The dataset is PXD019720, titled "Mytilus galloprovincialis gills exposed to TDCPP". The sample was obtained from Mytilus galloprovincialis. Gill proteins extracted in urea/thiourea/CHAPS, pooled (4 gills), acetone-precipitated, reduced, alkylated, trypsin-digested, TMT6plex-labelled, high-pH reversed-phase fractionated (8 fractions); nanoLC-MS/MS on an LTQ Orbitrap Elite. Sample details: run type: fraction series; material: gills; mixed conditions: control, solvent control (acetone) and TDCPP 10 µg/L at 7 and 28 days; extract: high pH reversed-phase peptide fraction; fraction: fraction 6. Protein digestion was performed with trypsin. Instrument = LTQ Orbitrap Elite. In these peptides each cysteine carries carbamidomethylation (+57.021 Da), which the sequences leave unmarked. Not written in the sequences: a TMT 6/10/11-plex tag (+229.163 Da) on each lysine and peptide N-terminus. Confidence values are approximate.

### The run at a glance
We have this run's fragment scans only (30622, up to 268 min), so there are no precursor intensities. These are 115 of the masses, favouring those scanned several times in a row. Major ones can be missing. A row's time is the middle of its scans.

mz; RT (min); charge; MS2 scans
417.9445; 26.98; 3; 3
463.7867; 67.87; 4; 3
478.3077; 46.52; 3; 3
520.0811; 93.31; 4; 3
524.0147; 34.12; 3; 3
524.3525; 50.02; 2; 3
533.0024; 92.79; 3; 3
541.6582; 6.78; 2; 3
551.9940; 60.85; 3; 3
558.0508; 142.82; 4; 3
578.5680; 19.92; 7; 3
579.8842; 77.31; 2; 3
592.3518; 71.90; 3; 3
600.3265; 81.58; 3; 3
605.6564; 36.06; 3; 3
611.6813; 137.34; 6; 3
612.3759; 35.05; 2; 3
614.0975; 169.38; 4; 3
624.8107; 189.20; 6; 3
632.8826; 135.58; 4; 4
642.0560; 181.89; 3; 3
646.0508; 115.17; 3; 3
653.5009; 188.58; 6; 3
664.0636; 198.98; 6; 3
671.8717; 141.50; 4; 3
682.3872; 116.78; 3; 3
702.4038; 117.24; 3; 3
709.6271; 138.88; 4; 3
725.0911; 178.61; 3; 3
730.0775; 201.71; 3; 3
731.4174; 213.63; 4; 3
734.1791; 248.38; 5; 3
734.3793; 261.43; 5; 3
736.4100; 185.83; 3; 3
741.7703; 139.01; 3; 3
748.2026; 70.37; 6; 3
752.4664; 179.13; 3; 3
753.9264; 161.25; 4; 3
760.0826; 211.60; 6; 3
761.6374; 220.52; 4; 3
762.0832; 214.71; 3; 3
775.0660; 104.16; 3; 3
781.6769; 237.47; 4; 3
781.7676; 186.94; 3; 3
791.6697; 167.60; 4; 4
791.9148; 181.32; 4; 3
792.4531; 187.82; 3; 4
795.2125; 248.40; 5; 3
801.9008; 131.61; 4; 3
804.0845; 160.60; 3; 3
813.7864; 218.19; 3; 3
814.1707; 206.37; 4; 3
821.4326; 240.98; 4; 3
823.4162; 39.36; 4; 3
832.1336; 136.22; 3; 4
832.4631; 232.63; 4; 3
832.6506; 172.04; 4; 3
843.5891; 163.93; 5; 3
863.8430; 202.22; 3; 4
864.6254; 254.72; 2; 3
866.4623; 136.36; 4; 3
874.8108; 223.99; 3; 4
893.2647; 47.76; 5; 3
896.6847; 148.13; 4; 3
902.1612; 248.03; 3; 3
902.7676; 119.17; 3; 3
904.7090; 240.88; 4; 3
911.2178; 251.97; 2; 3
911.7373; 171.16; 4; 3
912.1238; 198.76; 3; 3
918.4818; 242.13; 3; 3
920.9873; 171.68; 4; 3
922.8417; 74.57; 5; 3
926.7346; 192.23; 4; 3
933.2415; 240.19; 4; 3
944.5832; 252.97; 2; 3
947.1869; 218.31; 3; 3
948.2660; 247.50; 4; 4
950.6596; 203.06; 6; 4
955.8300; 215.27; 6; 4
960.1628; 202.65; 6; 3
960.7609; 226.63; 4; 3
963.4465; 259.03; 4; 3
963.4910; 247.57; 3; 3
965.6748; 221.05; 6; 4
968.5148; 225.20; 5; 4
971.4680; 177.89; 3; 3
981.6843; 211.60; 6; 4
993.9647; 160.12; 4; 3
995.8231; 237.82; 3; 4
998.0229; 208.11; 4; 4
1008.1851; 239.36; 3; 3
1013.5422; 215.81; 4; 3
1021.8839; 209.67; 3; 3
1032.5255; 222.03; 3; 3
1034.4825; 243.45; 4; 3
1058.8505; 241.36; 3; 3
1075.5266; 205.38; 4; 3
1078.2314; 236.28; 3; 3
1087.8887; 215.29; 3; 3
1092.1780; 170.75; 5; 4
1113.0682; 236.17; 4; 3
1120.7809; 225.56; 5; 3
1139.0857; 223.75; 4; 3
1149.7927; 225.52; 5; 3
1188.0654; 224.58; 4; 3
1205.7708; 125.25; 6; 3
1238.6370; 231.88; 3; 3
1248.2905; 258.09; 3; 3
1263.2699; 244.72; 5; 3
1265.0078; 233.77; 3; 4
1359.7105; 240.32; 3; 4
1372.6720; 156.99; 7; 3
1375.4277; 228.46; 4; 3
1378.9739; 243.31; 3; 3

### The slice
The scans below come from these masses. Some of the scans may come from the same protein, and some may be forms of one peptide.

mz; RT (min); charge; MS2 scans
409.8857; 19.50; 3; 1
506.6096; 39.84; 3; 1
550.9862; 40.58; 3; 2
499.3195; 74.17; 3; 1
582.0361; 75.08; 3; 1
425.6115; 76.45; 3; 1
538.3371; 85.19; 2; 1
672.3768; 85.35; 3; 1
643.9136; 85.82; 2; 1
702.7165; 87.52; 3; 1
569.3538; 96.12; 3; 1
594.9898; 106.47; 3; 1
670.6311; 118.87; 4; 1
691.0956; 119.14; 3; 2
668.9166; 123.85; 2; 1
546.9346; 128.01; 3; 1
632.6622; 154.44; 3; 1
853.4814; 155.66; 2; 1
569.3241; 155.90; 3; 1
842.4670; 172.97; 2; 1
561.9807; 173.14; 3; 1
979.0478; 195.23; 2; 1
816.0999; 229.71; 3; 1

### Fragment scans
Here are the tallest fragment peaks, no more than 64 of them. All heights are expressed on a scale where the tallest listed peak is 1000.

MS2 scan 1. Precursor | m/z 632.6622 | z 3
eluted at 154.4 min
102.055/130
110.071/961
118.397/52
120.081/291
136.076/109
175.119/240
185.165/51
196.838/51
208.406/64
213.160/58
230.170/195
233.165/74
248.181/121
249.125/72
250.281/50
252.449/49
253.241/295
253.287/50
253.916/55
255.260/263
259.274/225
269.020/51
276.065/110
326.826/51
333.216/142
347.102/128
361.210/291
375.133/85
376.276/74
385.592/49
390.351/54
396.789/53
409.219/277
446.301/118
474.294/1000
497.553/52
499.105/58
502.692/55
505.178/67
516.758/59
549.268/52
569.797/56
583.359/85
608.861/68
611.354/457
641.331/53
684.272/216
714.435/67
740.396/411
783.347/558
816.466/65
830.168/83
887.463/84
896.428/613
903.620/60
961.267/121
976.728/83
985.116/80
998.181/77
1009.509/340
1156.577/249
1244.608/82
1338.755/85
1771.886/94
Peak identities: y1 175.119, y3 409.219, y5 684.272, y6 783.347, y7 896.428, y8 1009.509, y9 1156.577, b1 361.210, b2 474.294, b3 611.354, b4 740.396, b5 887.463, a1 333.216, a2 446.301, a3 583.359, LV-CO internal 185.165, LV internal 213.160, CD internal 276.065, CDA internal 347.102, VCD internal 375.133, imm(E) 102.055, imm(H) 110.071, imm(F) 120.081, imm(Y) 136.076, whole tag 230.170
Top candidate: MLHEFILVCDAYR [99%]
Protein: Coatomer subunit beta (MGAL_10B014351, A0A8B6F1F4)

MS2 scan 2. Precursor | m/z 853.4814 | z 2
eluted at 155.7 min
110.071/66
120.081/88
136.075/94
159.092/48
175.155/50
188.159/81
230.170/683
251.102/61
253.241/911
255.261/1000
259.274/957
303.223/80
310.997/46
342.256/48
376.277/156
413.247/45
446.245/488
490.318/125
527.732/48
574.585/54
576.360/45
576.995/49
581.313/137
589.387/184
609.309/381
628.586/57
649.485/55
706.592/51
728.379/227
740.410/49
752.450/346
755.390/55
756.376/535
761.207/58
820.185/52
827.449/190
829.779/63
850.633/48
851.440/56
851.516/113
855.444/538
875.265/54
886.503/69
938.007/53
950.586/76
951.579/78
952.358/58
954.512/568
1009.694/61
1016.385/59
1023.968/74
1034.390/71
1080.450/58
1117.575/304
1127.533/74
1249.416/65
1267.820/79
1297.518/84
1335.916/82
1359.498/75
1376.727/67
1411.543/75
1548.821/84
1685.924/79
Peak identities: y1 376.277, y2 490.318, y3 589.387, y4 752.450, y5 851.516, y6 950.586, b2 446.245, b3 609.309, b4 756.376, b5 855.444, b6 954.512, b7 1117.575, a1 303.223, a3 581.313, a4 728.379, a5 827.449, imm(F) 120.081, imm(Y) 136.075, whole tag 230.170
Top candidate: TDYFVVYVNK [99%]
Protein: CD80-like immunoglobulin C2-set domain-containing protein (MGAL_10B046992, A0A8B6GVE1)

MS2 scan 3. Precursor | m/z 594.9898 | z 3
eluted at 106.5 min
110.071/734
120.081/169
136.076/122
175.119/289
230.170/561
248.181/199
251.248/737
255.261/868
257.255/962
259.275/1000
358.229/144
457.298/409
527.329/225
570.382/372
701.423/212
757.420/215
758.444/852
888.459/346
Peak identities: y1 175.119, y5 527.329, y7 757.420, y8 888.459, b2 358.229, b3 457.298, b4 570.382, b5 701.423, b6 758.444, imm(H) 110.071, whole tag 230.170
Top candidate: GAVIMGHMETPVVGR [50%]; else GAVIMGHMDTPIVGR [50%]
Protein: PH domain-containing protein (MGAL_10B044939, A0A8B6BZI0), if the peptide is right

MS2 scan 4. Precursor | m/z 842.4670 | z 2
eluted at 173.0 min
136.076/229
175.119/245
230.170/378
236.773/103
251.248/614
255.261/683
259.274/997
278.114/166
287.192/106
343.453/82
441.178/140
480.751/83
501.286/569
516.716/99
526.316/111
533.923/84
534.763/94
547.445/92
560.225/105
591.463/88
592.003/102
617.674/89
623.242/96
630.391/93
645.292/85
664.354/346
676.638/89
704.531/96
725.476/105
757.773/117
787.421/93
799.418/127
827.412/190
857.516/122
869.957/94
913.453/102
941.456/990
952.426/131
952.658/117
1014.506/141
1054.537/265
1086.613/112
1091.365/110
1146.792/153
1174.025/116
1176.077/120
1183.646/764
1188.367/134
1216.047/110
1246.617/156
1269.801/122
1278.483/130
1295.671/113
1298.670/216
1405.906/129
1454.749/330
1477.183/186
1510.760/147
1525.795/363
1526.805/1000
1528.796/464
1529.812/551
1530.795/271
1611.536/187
Peak identities: y1 175.119, y5 630.391, y7 857.516, y9 1183.646, y10 1298.670, b1 287.192, b3 501.286, b4 664.354, b5 827.412, b6 941.456, b7 1054.537, b9 1295.671, a5 799.418, YYN internal 441.178, imm(Y) 136.076, whole tag 230.170
Top candidate: GVDYYNILQLTR [99%]
Protein: DnaJ homolog subfamily B member 13 (MGAL_10B056970, A0A8B6DBX9)

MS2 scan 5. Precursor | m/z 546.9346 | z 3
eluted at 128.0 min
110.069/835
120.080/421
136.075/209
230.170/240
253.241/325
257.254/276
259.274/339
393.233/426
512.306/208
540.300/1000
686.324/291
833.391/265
Peak identities: y6 686.324, y7 833.391, b1 393.233, b2 540.300, a2 512.306, imm(H) 110.069, imm(F) 120.080, imm(Y) 136.075, whole tag 230.170
Top candidate: YFHEFGYFGSR [90%]
Protein: Peroxidase (MGAL_10B059459, A0A8B6GSJ9)

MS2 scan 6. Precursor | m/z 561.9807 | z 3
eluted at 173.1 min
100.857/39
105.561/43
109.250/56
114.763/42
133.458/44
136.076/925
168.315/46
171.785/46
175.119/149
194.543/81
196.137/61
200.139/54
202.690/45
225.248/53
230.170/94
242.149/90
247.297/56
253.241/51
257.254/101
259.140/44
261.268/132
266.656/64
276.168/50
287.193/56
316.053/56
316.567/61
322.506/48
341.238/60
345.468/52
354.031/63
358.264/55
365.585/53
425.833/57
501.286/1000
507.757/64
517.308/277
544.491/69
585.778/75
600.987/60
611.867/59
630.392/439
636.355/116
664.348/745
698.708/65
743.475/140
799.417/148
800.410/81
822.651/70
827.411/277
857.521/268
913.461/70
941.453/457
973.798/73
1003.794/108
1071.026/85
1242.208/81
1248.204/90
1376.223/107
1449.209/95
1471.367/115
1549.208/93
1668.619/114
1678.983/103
Same neutral mass as scan 4, at another charge and at about the same time. Recurring here: scan 4's b1, b3, b4, b5, b6, y1, y5 and y7.
Peak identities: y1 175.119, y2 276.168, y4 517.308, y5 630.392, y6 743.475, y7 857.521, b1 287.193, b3 501.286, b4 664.348, b5 827.411, b6 941.453, y2-NH3 259.140, a2 358.264, a4 636.355, a5 799.417, a6 913.461, LQ internal 242.149, imm(Y) 136.076, whole tag 230.170
Top candidate: GVDYYNILQLTR [99%]
Protein: DnaJ homolog subfamily B member 13 (MGAL_10B056970, A0A8B6DBX9)

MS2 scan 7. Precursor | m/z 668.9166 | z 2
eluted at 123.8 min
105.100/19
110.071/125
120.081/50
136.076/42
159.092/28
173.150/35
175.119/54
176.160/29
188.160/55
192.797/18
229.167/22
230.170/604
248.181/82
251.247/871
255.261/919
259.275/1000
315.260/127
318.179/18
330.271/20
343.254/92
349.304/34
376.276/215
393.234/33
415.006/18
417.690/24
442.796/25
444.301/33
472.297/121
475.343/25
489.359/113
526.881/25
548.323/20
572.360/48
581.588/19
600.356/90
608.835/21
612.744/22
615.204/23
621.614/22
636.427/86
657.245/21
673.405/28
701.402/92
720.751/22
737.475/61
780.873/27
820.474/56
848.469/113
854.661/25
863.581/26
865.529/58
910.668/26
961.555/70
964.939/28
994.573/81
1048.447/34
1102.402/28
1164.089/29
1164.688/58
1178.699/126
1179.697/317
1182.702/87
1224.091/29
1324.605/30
Peak identities: y1 376.276, y2 489.359, y3 636.427, y4 737.475, y5 865.529, y6 994.573, b1 343.254, b2 472.297, b3 600.356, b4 701.402, b5 848.469, b6 961.555, a1 315.260, a2 444.301, a3 572.360, a4 673.405, a5 820.474, imm(F) 120.081, whole tag 230.170
Top candidate: LEQTFIK [99%]
Protein: VWFA domain-containing protein (MGAL_10B006586, A0A8B6GEK1)

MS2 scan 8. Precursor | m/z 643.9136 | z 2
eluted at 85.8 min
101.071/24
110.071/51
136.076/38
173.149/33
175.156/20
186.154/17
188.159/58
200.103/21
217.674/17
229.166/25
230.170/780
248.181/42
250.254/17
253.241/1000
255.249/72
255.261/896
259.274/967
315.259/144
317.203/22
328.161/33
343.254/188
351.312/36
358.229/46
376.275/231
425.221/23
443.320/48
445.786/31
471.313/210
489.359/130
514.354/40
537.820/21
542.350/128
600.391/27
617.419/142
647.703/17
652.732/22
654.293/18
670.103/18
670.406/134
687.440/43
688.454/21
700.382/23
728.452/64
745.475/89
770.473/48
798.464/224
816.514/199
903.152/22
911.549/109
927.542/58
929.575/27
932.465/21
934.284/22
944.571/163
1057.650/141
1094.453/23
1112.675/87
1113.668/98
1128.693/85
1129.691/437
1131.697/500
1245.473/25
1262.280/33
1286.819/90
Peak identities: y1 376.275, y2 489.359, y3 617.419, y4 745.475, y5 816.514, y6 944.571, b1 343.254, b2 471.313, b3 542.350, b4 670.406, b5 798.464, b6 911.549, y3-NH3 600.391, y4-NH3 728.452, y6-NH3 927.542, a1 315.259, a2 443.320, a3 514.354, a5 770.473, precursor 1286.819, QAQ internal 328.161, imm(Q) 101.071, whole tag 230.170
Top candidate: LQAQQLK [98%]
Protein: a variant or close relative of ATP synthase F1 subunit epsilon (MGAL_10B039560, A0A8B6FYK5)

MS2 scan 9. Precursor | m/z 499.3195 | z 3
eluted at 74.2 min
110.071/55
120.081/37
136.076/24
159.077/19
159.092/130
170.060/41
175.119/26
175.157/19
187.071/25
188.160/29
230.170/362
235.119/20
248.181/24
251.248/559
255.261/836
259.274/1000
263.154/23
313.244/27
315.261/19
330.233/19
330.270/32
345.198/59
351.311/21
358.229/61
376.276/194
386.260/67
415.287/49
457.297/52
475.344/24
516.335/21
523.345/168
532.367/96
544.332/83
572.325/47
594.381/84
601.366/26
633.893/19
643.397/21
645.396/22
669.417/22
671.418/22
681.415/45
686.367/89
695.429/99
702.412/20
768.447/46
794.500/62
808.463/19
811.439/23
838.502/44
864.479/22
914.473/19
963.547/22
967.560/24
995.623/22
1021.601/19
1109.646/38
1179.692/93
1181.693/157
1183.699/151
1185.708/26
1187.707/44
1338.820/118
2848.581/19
Peak identities: y1 376.276, y2 475.344, y3 532.367, y4 695.429, y5 794.500, b1 345.198, b5 1021.601, imm(Y) 136.076, whole tag 230.170
Top candidate: DKVYGVK [90%]
Protein: Uncharacterized protein (MGAL_10B064534, A0A8B6EUQ5)
Probable co-eluting peptide: GAVDGGLDIPHSNKR, 4+, precursor 499.28. Ions: y1 175.119, b2 358.229, b3 457.297, b4 572.325, b6 686.367, b8 914.473, y6 967.560

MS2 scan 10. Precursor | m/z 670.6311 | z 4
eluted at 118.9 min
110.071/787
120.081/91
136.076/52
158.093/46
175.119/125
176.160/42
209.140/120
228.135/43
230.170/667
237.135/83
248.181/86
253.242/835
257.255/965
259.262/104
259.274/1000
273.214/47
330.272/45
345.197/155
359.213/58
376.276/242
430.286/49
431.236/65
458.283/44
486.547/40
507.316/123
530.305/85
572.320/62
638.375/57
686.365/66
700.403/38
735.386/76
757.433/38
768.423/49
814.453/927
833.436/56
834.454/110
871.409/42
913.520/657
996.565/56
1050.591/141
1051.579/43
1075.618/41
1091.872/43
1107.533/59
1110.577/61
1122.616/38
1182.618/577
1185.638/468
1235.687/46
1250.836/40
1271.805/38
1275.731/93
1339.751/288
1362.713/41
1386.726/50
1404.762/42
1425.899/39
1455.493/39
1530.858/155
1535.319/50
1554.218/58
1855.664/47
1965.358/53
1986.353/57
Peak identities: y1 175.119, y4 431.236, y5 530.305, y7 757.433, y8 814.453, y9 913.520, y14 1404.762, b1 359.213, b5 1075.618, b7 1275.731, b7 2+ 638.375, b10 1530.858, y1-NH3 158.093, imm(H) 110.071, imm(F) 120.081, whole tag 230.170
Top candidate: EFKPDVTPSAVHVGNIVQGAR [99%]
Protein: AMP-dependent synthetase/ligase domain-containing protein (MGAL_10B064774, A0A8B6E5E3)

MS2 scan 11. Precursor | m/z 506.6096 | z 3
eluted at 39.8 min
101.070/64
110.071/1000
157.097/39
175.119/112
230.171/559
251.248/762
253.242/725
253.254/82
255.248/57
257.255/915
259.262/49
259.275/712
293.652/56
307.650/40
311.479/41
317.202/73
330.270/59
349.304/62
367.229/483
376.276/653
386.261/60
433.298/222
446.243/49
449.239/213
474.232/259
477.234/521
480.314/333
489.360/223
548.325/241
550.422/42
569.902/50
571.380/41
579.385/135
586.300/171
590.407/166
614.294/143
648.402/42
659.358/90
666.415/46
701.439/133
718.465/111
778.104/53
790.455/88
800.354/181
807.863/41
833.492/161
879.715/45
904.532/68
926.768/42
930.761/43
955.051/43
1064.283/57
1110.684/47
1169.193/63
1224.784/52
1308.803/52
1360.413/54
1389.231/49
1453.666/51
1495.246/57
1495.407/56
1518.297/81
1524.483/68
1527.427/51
Peak identities: y1 376.276, y2 489.360, y3 590.407, y4 718.465, y5 833.492, y6 904.532, b1 317.202, b2 477.234, b3 614.294, b3 2+ 307.650, b5 800.354, y4-NH3 701.439, a2 449.239, a3 586.300, imm(Q) 101.070, imm(H) 110.071, whole tag 230.171
Top candidate: SCHADQTLK [99%]
Protein: TIR domain-containing protein (MGAL_10B068534, A0A8B6CDI7)

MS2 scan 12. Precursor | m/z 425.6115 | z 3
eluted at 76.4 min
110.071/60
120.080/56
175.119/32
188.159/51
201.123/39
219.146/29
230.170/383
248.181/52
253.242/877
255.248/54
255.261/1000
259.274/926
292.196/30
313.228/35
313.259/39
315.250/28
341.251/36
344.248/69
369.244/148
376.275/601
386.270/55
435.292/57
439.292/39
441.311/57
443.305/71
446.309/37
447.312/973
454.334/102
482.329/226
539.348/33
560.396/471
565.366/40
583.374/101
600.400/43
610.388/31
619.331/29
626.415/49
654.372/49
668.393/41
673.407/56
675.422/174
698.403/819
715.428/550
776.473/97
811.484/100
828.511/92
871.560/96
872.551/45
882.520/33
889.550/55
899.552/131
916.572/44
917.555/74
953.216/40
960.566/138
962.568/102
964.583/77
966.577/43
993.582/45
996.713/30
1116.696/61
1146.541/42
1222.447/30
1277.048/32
Peak identities: y1 376.275, y2 447.312, y3 560.396, y4 675.422, y5 776.473, y6 889.550, b1 386.270, b3 600.400, b4 715.428, b5 828.511, b6 899.552, b2-NH3 482.329, b3-NH3 583.374, b4-NH3 698.403, b5-NH3 811.484, b6-NH3 882.520, a6 871.560, whole tag 230.170
Top candidate: RITDLAK [99%]
Protein: ATP synthase F1 subunit epsilon (MGAL_10B039560, A0A8B6FYK5)

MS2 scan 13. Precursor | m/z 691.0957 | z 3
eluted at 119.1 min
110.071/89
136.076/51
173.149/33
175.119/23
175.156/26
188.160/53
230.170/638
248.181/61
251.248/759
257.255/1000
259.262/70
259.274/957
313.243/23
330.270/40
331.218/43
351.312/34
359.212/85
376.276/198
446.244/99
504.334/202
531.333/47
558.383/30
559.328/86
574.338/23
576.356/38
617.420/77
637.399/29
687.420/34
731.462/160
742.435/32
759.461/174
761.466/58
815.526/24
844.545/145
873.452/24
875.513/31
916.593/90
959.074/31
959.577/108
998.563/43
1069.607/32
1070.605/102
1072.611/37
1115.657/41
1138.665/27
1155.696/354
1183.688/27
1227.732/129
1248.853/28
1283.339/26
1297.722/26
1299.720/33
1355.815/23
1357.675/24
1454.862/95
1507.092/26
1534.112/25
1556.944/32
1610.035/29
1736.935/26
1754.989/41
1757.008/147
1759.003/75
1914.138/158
Peak identities: y1 376.276, y2 504.334, y3 617.420, y4 731.462, y5 844.545, y6 959.577, y8 1155.696, b1 359.212, b2 446.244, b3 559.328, b4 916.593, b7 1227.732, b9 1454.862, y8-NH3 1138.665, a1 331.218, a3 531.333, SIK internal 558.383, whole tag 230.170
Top candidate: ESIKPVDINIQK [99%]
Protein: ZMYND11 (MGAL_10B028876, A0A8B6BFZ3)

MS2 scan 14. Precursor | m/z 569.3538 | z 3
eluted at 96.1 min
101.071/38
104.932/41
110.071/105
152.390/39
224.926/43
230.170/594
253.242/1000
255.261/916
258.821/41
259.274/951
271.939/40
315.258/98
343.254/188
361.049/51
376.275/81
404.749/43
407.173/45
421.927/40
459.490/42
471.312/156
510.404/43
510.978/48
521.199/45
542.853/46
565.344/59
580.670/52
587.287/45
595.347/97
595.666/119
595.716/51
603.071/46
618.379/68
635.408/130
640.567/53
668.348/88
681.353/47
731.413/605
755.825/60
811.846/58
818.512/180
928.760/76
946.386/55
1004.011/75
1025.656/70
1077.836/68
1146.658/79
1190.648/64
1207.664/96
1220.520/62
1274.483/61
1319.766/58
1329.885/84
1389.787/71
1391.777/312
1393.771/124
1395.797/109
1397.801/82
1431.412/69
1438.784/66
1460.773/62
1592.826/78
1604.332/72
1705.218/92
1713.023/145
Peak identities: y1 376.275, y4 731.413, b1 343.254, b2 471.312, b3 618.379, a1 315.258, imm(Q) 101.071, whole tag 230.170
Top candidate: IQFKPEEK [70%]
Protein: Hydrocephalus-inducing protein (MGAL_10B001985, A0A8B6ER63), if the peptide is right

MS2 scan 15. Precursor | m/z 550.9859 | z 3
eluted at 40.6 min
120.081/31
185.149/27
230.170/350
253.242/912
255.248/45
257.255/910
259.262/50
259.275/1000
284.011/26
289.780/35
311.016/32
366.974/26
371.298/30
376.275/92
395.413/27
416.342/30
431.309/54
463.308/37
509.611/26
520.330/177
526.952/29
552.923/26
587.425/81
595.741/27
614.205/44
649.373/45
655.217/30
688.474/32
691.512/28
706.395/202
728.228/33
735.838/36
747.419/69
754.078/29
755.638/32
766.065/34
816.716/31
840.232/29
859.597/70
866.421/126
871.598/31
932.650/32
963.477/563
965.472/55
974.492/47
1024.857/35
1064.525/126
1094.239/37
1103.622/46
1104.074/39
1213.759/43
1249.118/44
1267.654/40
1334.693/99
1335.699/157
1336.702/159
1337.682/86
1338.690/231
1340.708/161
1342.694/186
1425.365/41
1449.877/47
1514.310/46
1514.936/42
Peak identities: y1 376.275, y2 463.308, y3 520.330, y4 649.373, y5 706.395, y6 866.421, y7 963.477, y8 1064.525, b1 587.425, b2 688.474, whole tag 230.170
Top candidate: KTPCGEGSK [99%]
Protein: Small ribosomal subunit protein uS10 (MGAL_10B003180, A0A8B6BRL7)

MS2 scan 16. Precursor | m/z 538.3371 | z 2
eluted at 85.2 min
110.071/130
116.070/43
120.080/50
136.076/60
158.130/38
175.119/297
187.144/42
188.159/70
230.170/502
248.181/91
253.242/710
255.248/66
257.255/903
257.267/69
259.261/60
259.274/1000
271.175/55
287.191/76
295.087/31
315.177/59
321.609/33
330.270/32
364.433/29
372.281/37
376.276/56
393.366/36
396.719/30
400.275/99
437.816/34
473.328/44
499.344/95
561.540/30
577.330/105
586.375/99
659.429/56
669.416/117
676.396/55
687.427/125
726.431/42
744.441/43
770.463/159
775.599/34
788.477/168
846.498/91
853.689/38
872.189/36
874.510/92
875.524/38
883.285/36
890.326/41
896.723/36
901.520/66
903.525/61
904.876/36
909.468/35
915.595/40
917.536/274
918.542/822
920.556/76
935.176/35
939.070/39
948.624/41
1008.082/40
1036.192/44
Peak identities: y1 175.119, y5 577.330, y6 676.396, b1 287.191, b2 400.275, b3 499.344, b4 586.375, b5 687.427, b6 788.477, y2-NH3 271.175, b5-H2O 669.416, b6-H2O 770.463, a2 372.281, a5 659.429, whole tag 230.170
Top candidate: GLVSTTLR [99%]
Protein: CD80-like immunoglobulin C2-set domain-containing protein (MGAL_10B046992, A0A8B6GVE1)

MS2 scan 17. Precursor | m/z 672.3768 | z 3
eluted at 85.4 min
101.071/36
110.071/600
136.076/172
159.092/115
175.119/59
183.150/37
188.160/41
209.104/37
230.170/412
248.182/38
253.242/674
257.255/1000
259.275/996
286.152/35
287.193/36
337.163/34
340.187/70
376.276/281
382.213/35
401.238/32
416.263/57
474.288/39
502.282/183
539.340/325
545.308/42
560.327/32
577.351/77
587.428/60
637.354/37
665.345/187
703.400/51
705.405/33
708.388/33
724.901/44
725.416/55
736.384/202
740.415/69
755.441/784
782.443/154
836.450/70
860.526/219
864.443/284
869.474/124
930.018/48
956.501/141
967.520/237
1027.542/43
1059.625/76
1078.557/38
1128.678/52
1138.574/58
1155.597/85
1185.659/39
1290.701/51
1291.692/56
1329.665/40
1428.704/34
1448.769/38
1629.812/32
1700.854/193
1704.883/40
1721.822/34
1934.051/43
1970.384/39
Peak identities: y1 376.276, y2 539.340, y3 725.416, y4 782.443, y5 869.474, y6 956.501, y7 1027.542, y8 1155.597, y11 1428.704, b1 587.428, b4 860.526, b6 1059.625, b9 1290.701, y3-NH3 708.388, y8-NH3 1138.574, b9-NH3 2+ 637.354, imm(Q) 101.071, imm(Y) 136.076, imm(W) 159.092, whole tag 230.170
Top candidate: KGTDQASSGWYK [99%]
Protein: Uncharacterized protein (MGAL_10B086958, A0A8B6ELJ0)
Probable co-eluting peptide: GNTYAQHTLPAHAQPDPIEIQR, 4+, precursor 672.35. Ions: y1 175.119, b2 401.238, y3 416.263, b3 502.282, y4 545.308, b4 665.345, b5 736.384, y6 755.441, b6 864.443, y8 967.520

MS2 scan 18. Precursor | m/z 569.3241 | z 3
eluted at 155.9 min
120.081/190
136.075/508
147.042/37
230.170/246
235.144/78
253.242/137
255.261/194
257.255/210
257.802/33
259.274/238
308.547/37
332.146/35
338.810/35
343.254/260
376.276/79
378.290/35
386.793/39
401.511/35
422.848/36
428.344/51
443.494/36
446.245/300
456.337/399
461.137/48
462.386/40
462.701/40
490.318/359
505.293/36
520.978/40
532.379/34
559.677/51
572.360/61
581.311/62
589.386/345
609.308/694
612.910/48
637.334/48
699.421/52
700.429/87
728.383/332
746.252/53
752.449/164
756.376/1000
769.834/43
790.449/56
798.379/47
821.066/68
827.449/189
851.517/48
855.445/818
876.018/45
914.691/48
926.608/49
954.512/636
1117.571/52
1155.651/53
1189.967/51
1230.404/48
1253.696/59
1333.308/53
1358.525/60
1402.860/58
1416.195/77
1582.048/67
The same neutral mass as scan 2, in a different charge state and at about the same time. The peaks in common include scan 2's b5, b6, b7, y1, y2, y3, y4 and y5.
Peak identities: y1 376.276, y2 490.318, y3 589.386, y4 752.449, y5 851.517, b2 446.245, b3 609.308, b4 756.376, b5 855.445, b6 954.512, b7 1117.571, y3-NH3 572.360, a3 581.311, a4 728.383, a5 827.449, imm(F) 120.081, imm(Y) 136.075, whole tag 230.170
Top candidate: TDYFVVYVNK [99%]
Protein: CD80-like immunoglobulin C2-set domain-containing protein (MGAL_10B046992, A0A8B6GVE1)

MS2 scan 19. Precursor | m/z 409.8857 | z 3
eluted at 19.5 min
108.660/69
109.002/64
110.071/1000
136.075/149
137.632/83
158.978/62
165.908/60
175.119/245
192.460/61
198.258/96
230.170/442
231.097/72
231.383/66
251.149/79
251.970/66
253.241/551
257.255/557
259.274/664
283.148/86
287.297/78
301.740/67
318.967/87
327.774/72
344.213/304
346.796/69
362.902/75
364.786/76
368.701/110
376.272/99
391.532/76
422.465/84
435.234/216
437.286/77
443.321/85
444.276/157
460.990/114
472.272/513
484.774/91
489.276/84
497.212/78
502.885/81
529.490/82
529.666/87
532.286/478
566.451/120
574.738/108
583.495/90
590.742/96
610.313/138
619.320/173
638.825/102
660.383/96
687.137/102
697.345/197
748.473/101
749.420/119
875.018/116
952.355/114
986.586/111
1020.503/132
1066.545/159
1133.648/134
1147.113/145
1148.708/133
Peak identities: y1 175.119, y3 435.234, y4 532.286, y5 619.320, b1 344.213, b2 472.272, a2 444.276, imm(H) 110.071, imm(Y) 136.075, whole tag 230.170
Top candidate: NQHSPPYR [99%]
Protein: Peroxidase (MGAL_10B059459, A0A8B6GSJ9)

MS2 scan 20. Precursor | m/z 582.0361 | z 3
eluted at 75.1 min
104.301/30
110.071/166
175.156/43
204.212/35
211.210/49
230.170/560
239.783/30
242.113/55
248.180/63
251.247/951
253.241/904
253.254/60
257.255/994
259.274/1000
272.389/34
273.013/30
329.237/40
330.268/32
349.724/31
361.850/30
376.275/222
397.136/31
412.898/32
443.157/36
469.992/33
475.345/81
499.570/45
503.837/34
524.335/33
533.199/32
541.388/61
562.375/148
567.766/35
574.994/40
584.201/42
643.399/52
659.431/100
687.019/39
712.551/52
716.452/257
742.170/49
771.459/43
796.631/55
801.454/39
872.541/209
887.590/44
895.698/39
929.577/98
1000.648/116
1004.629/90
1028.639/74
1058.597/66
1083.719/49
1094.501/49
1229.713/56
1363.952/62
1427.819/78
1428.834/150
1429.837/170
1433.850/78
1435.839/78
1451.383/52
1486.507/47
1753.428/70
Peak identities: y1 376.275, y2 475.345, y3 562.375, y4 659.431, y5 716.452, y7 872.541, y9 1058.597, b1 329.237, b5 929.577, b6 1028.639, y5-H2O 2+ 349.724, a6 1000.648, whole tag 230.170
Top candidate: VKGEGVGPSVK [99%]
Protein: Hydrocephalus-inducing protein (MGAL_10B001985, A0A8B6ER63)

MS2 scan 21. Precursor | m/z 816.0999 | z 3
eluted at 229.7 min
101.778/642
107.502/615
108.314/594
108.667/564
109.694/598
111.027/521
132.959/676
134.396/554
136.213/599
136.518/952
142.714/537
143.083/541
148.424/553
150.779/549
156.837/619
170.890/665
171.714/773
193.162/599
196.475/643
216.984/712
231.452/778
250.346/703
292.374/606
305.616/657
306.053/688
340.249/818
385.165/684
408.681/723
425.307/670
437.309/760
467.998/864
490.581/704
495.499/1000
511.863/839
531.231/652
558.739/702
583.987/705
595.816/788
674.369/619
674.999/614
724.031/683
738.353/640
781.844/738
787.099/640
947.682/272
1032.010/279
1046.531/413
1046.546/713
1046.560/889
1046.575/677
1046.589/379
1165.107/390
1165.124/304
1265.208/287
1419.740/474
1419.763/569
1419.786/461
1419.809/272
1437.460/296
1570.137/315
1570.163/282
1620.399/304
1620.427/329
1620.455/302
Peak identities: no ion series assigned
Top candidate: unassigned

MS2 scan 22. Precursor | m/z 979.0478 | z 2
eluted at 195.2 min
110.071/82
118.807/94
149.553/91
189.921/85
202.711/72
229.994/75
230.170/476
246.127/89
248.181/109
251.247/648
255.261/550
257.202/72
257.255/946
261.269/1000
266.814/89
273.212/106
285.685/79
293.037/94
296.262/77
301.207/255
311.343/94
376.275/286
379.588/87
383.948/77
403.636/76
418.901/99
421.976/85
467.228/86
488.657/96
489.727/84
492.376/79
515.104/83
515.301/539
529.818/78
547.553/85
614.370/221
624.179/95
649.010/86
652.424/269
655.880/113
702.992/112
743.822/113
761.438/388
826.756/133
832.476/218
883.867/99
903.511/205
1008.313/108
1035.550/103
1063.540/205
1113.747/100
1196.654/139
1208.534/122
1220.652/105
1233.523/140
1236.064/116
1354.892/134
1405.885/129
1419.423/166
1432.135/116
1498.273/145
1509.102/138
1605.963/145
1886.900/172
Peak identities: y1 376.275, y3 652.424, y8 1196.654, b1 301.207, b3 515.301, b4 614.370, b5 761.438, b6 832.476, b7 903.511, b8 1063.540, a1 273.212, a8 1035.550, whole tag 230.170
Top candidate: AVDVFAACIEYLK [99%]
Protein: PH domain-containing protein (MGAL_10B044939, A0A8B6BZI0)

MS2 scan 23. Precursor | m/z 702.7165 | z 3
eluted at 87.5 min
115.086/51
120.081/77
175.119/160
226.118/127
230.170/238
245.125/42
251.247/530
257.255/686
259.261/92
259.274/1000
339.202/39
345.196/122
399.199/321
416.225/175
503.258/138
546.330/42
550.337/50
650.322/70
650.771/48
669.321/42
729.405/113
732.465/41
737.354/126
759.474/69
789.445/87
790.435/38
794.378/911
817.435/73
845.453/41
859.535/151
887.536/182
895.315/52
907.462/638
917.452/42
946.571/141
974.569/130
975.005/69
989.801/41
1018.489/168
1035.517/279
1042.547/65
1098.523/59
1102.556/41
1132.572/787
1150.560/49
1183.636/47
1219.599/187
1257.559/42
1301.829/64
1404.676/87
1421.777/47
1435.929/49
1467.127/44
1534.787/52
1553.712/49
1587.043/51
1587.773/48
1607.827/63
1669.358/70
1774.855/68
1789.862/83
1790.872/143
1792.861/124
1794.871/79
Peak identities: y1 175.119, y4 416.225, y5 503.258, y6 650.322, y7 737.354, y8 794.378, y9 907.462, y10 1035.517, y11 1132.572, y12 1219.599, y14 1404.676, b1 345.196, b3 759.474, b4 887.536, b5 974.569, y2-NH3 245.125, y4-NH3 399.199, y10-NH3 1018.489, a4 859.535, a5 946.571, PQ internal 226.118, PQL internal 339.202, imm(F) 120.081, whole tag 230.170
Top candidate: DKGQSPQLGSFSPGSR [99%]
Protein: PH domain-containing protein (MGAL_10B044939, A0A8B6BZI0)

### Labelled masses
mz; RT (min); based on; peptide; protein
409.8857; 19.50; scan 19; NQHSPPYR; Peroxidase (A0A8B6GSJ9)
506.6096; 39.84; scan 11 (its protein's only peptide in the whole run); SCHADQTLK; TIR domain-containing protein (A0A8B6CDI7) (rests on one peptide)
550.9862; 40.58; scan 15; KTPCGEGSK; Small ribosomal subunit protein uS10 (A0A8B6BRL7)
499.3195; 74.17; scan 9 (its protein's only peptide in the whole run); DKVYGVK; Uncharacterized protein (A0A8B6EUQ5) (rests on one peptide)
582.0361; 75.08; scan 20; VKGEGVGPSVK; Hydrocephalus-inducing protein (A0A8B6ER63)
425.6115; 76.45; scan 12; RITDLAK; ATP synthase F1 subunit epsilon (A0A8B6FYK5)
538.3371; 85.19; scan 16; GLVSTTLR; CD80-like immunoglobulin C2-set domain-containing protein (A0A8B6GVE1)
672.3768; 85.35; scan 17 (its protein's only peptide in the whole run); KGTDQASSGWYK; Uncharacterized protein (A0A8B6ELJ0) (rests on one peptide)
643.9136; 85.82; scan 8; LQAQQLK; a variant or close relative of ATP synthase F1 subunit epsilon (A0A8B6FYK5)
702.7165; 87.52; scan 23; DKGQSPQLGSFSPGSR; PH domain-containing protein (A0A8B6BZI0)
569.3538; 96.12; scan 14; IQFKPEEK (uncertain); Hydrocephalus-inducing protein (A0A8B6ER63), if the peptide is right
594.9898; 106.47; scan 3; GAVIMGHMETPVVGR (only a guess); PH domain-containing protein (A0A8B6BZI0), if the peptide is right
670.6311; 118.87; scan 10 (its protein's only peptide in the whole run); EFKPDVTPSAVHVGNIVQGAR; AMP-dependent synthetase/ligase domain-containing protein (A0A8B6E5E3) (rests on one peptide)
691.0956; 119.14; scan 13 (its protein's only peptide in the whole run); ESIKPVDINIQK; ZMYND11 (A0A8B6BFZ3) (rests on one peptide)
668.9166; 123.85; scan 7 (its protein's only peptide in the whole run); LEQTFIK; VWFA domain-containing protein (A0A8B6GEK1) (rests on one peptide)
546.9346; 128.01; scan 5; YFHEFGYFGSR; Peroxidase (A0A8B6GSJ9)
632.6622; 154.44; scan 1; MLHEFILVCDAYR; Coatomer subunit beta (A0A8B6F1F4)
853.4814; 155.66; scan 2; TDYFVVYVNK; CD80-like immunoglobulin C2-set domain-containing protein (A0A8B6GVE1)
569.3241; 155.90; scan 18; TDYFVVYVNK; CD80-like immunoglobulin C2-set domain-containing protein (A0A8B6GVE1)
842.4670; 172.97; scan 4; GVDYYNILQLTR; DnaJ homolog subfamily B member 13 (A0A8B6DBX9)
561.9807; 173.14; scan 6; GVDYYNILQLTR; DnaJ homolog subfamily B member 13 (A0A8B6DBX9)
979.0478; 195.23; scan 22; AVDVFAACIEYLK; PH domain-containing protein (A0A8B6BZI0)
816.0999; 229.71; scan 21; unassigned; -

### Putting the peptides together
- Scans 2, 16 and 18: 2 peptides of CD80-like immunoglobulin C2-set domain-containing protein (MGAL_10B046992, A0A8B6GVE1). These scans cover residues 322-329 and 340-349 of its 387 residues.
- Scans 5 and 19: 2 peptides of Peroxidase (MGAL_10B059459, A0A8B6GSJ9). These scans cover residues 181-188 and 466-476 of its 611 residues.
- Scans 8 and 12: 2 peptides of ATP synthase F1 subunit epsilon (MGAL_10B039560, A0A8B6FYK5) or of its close relatives.
- Scans 22 and 23: 2 peptides of PH domain-containing protein (MGAL_10B044939, A0A8B6BZI0). These scans cover residues 263-275 and 348-363 of its 710 residues. Scan 3 may belong here too.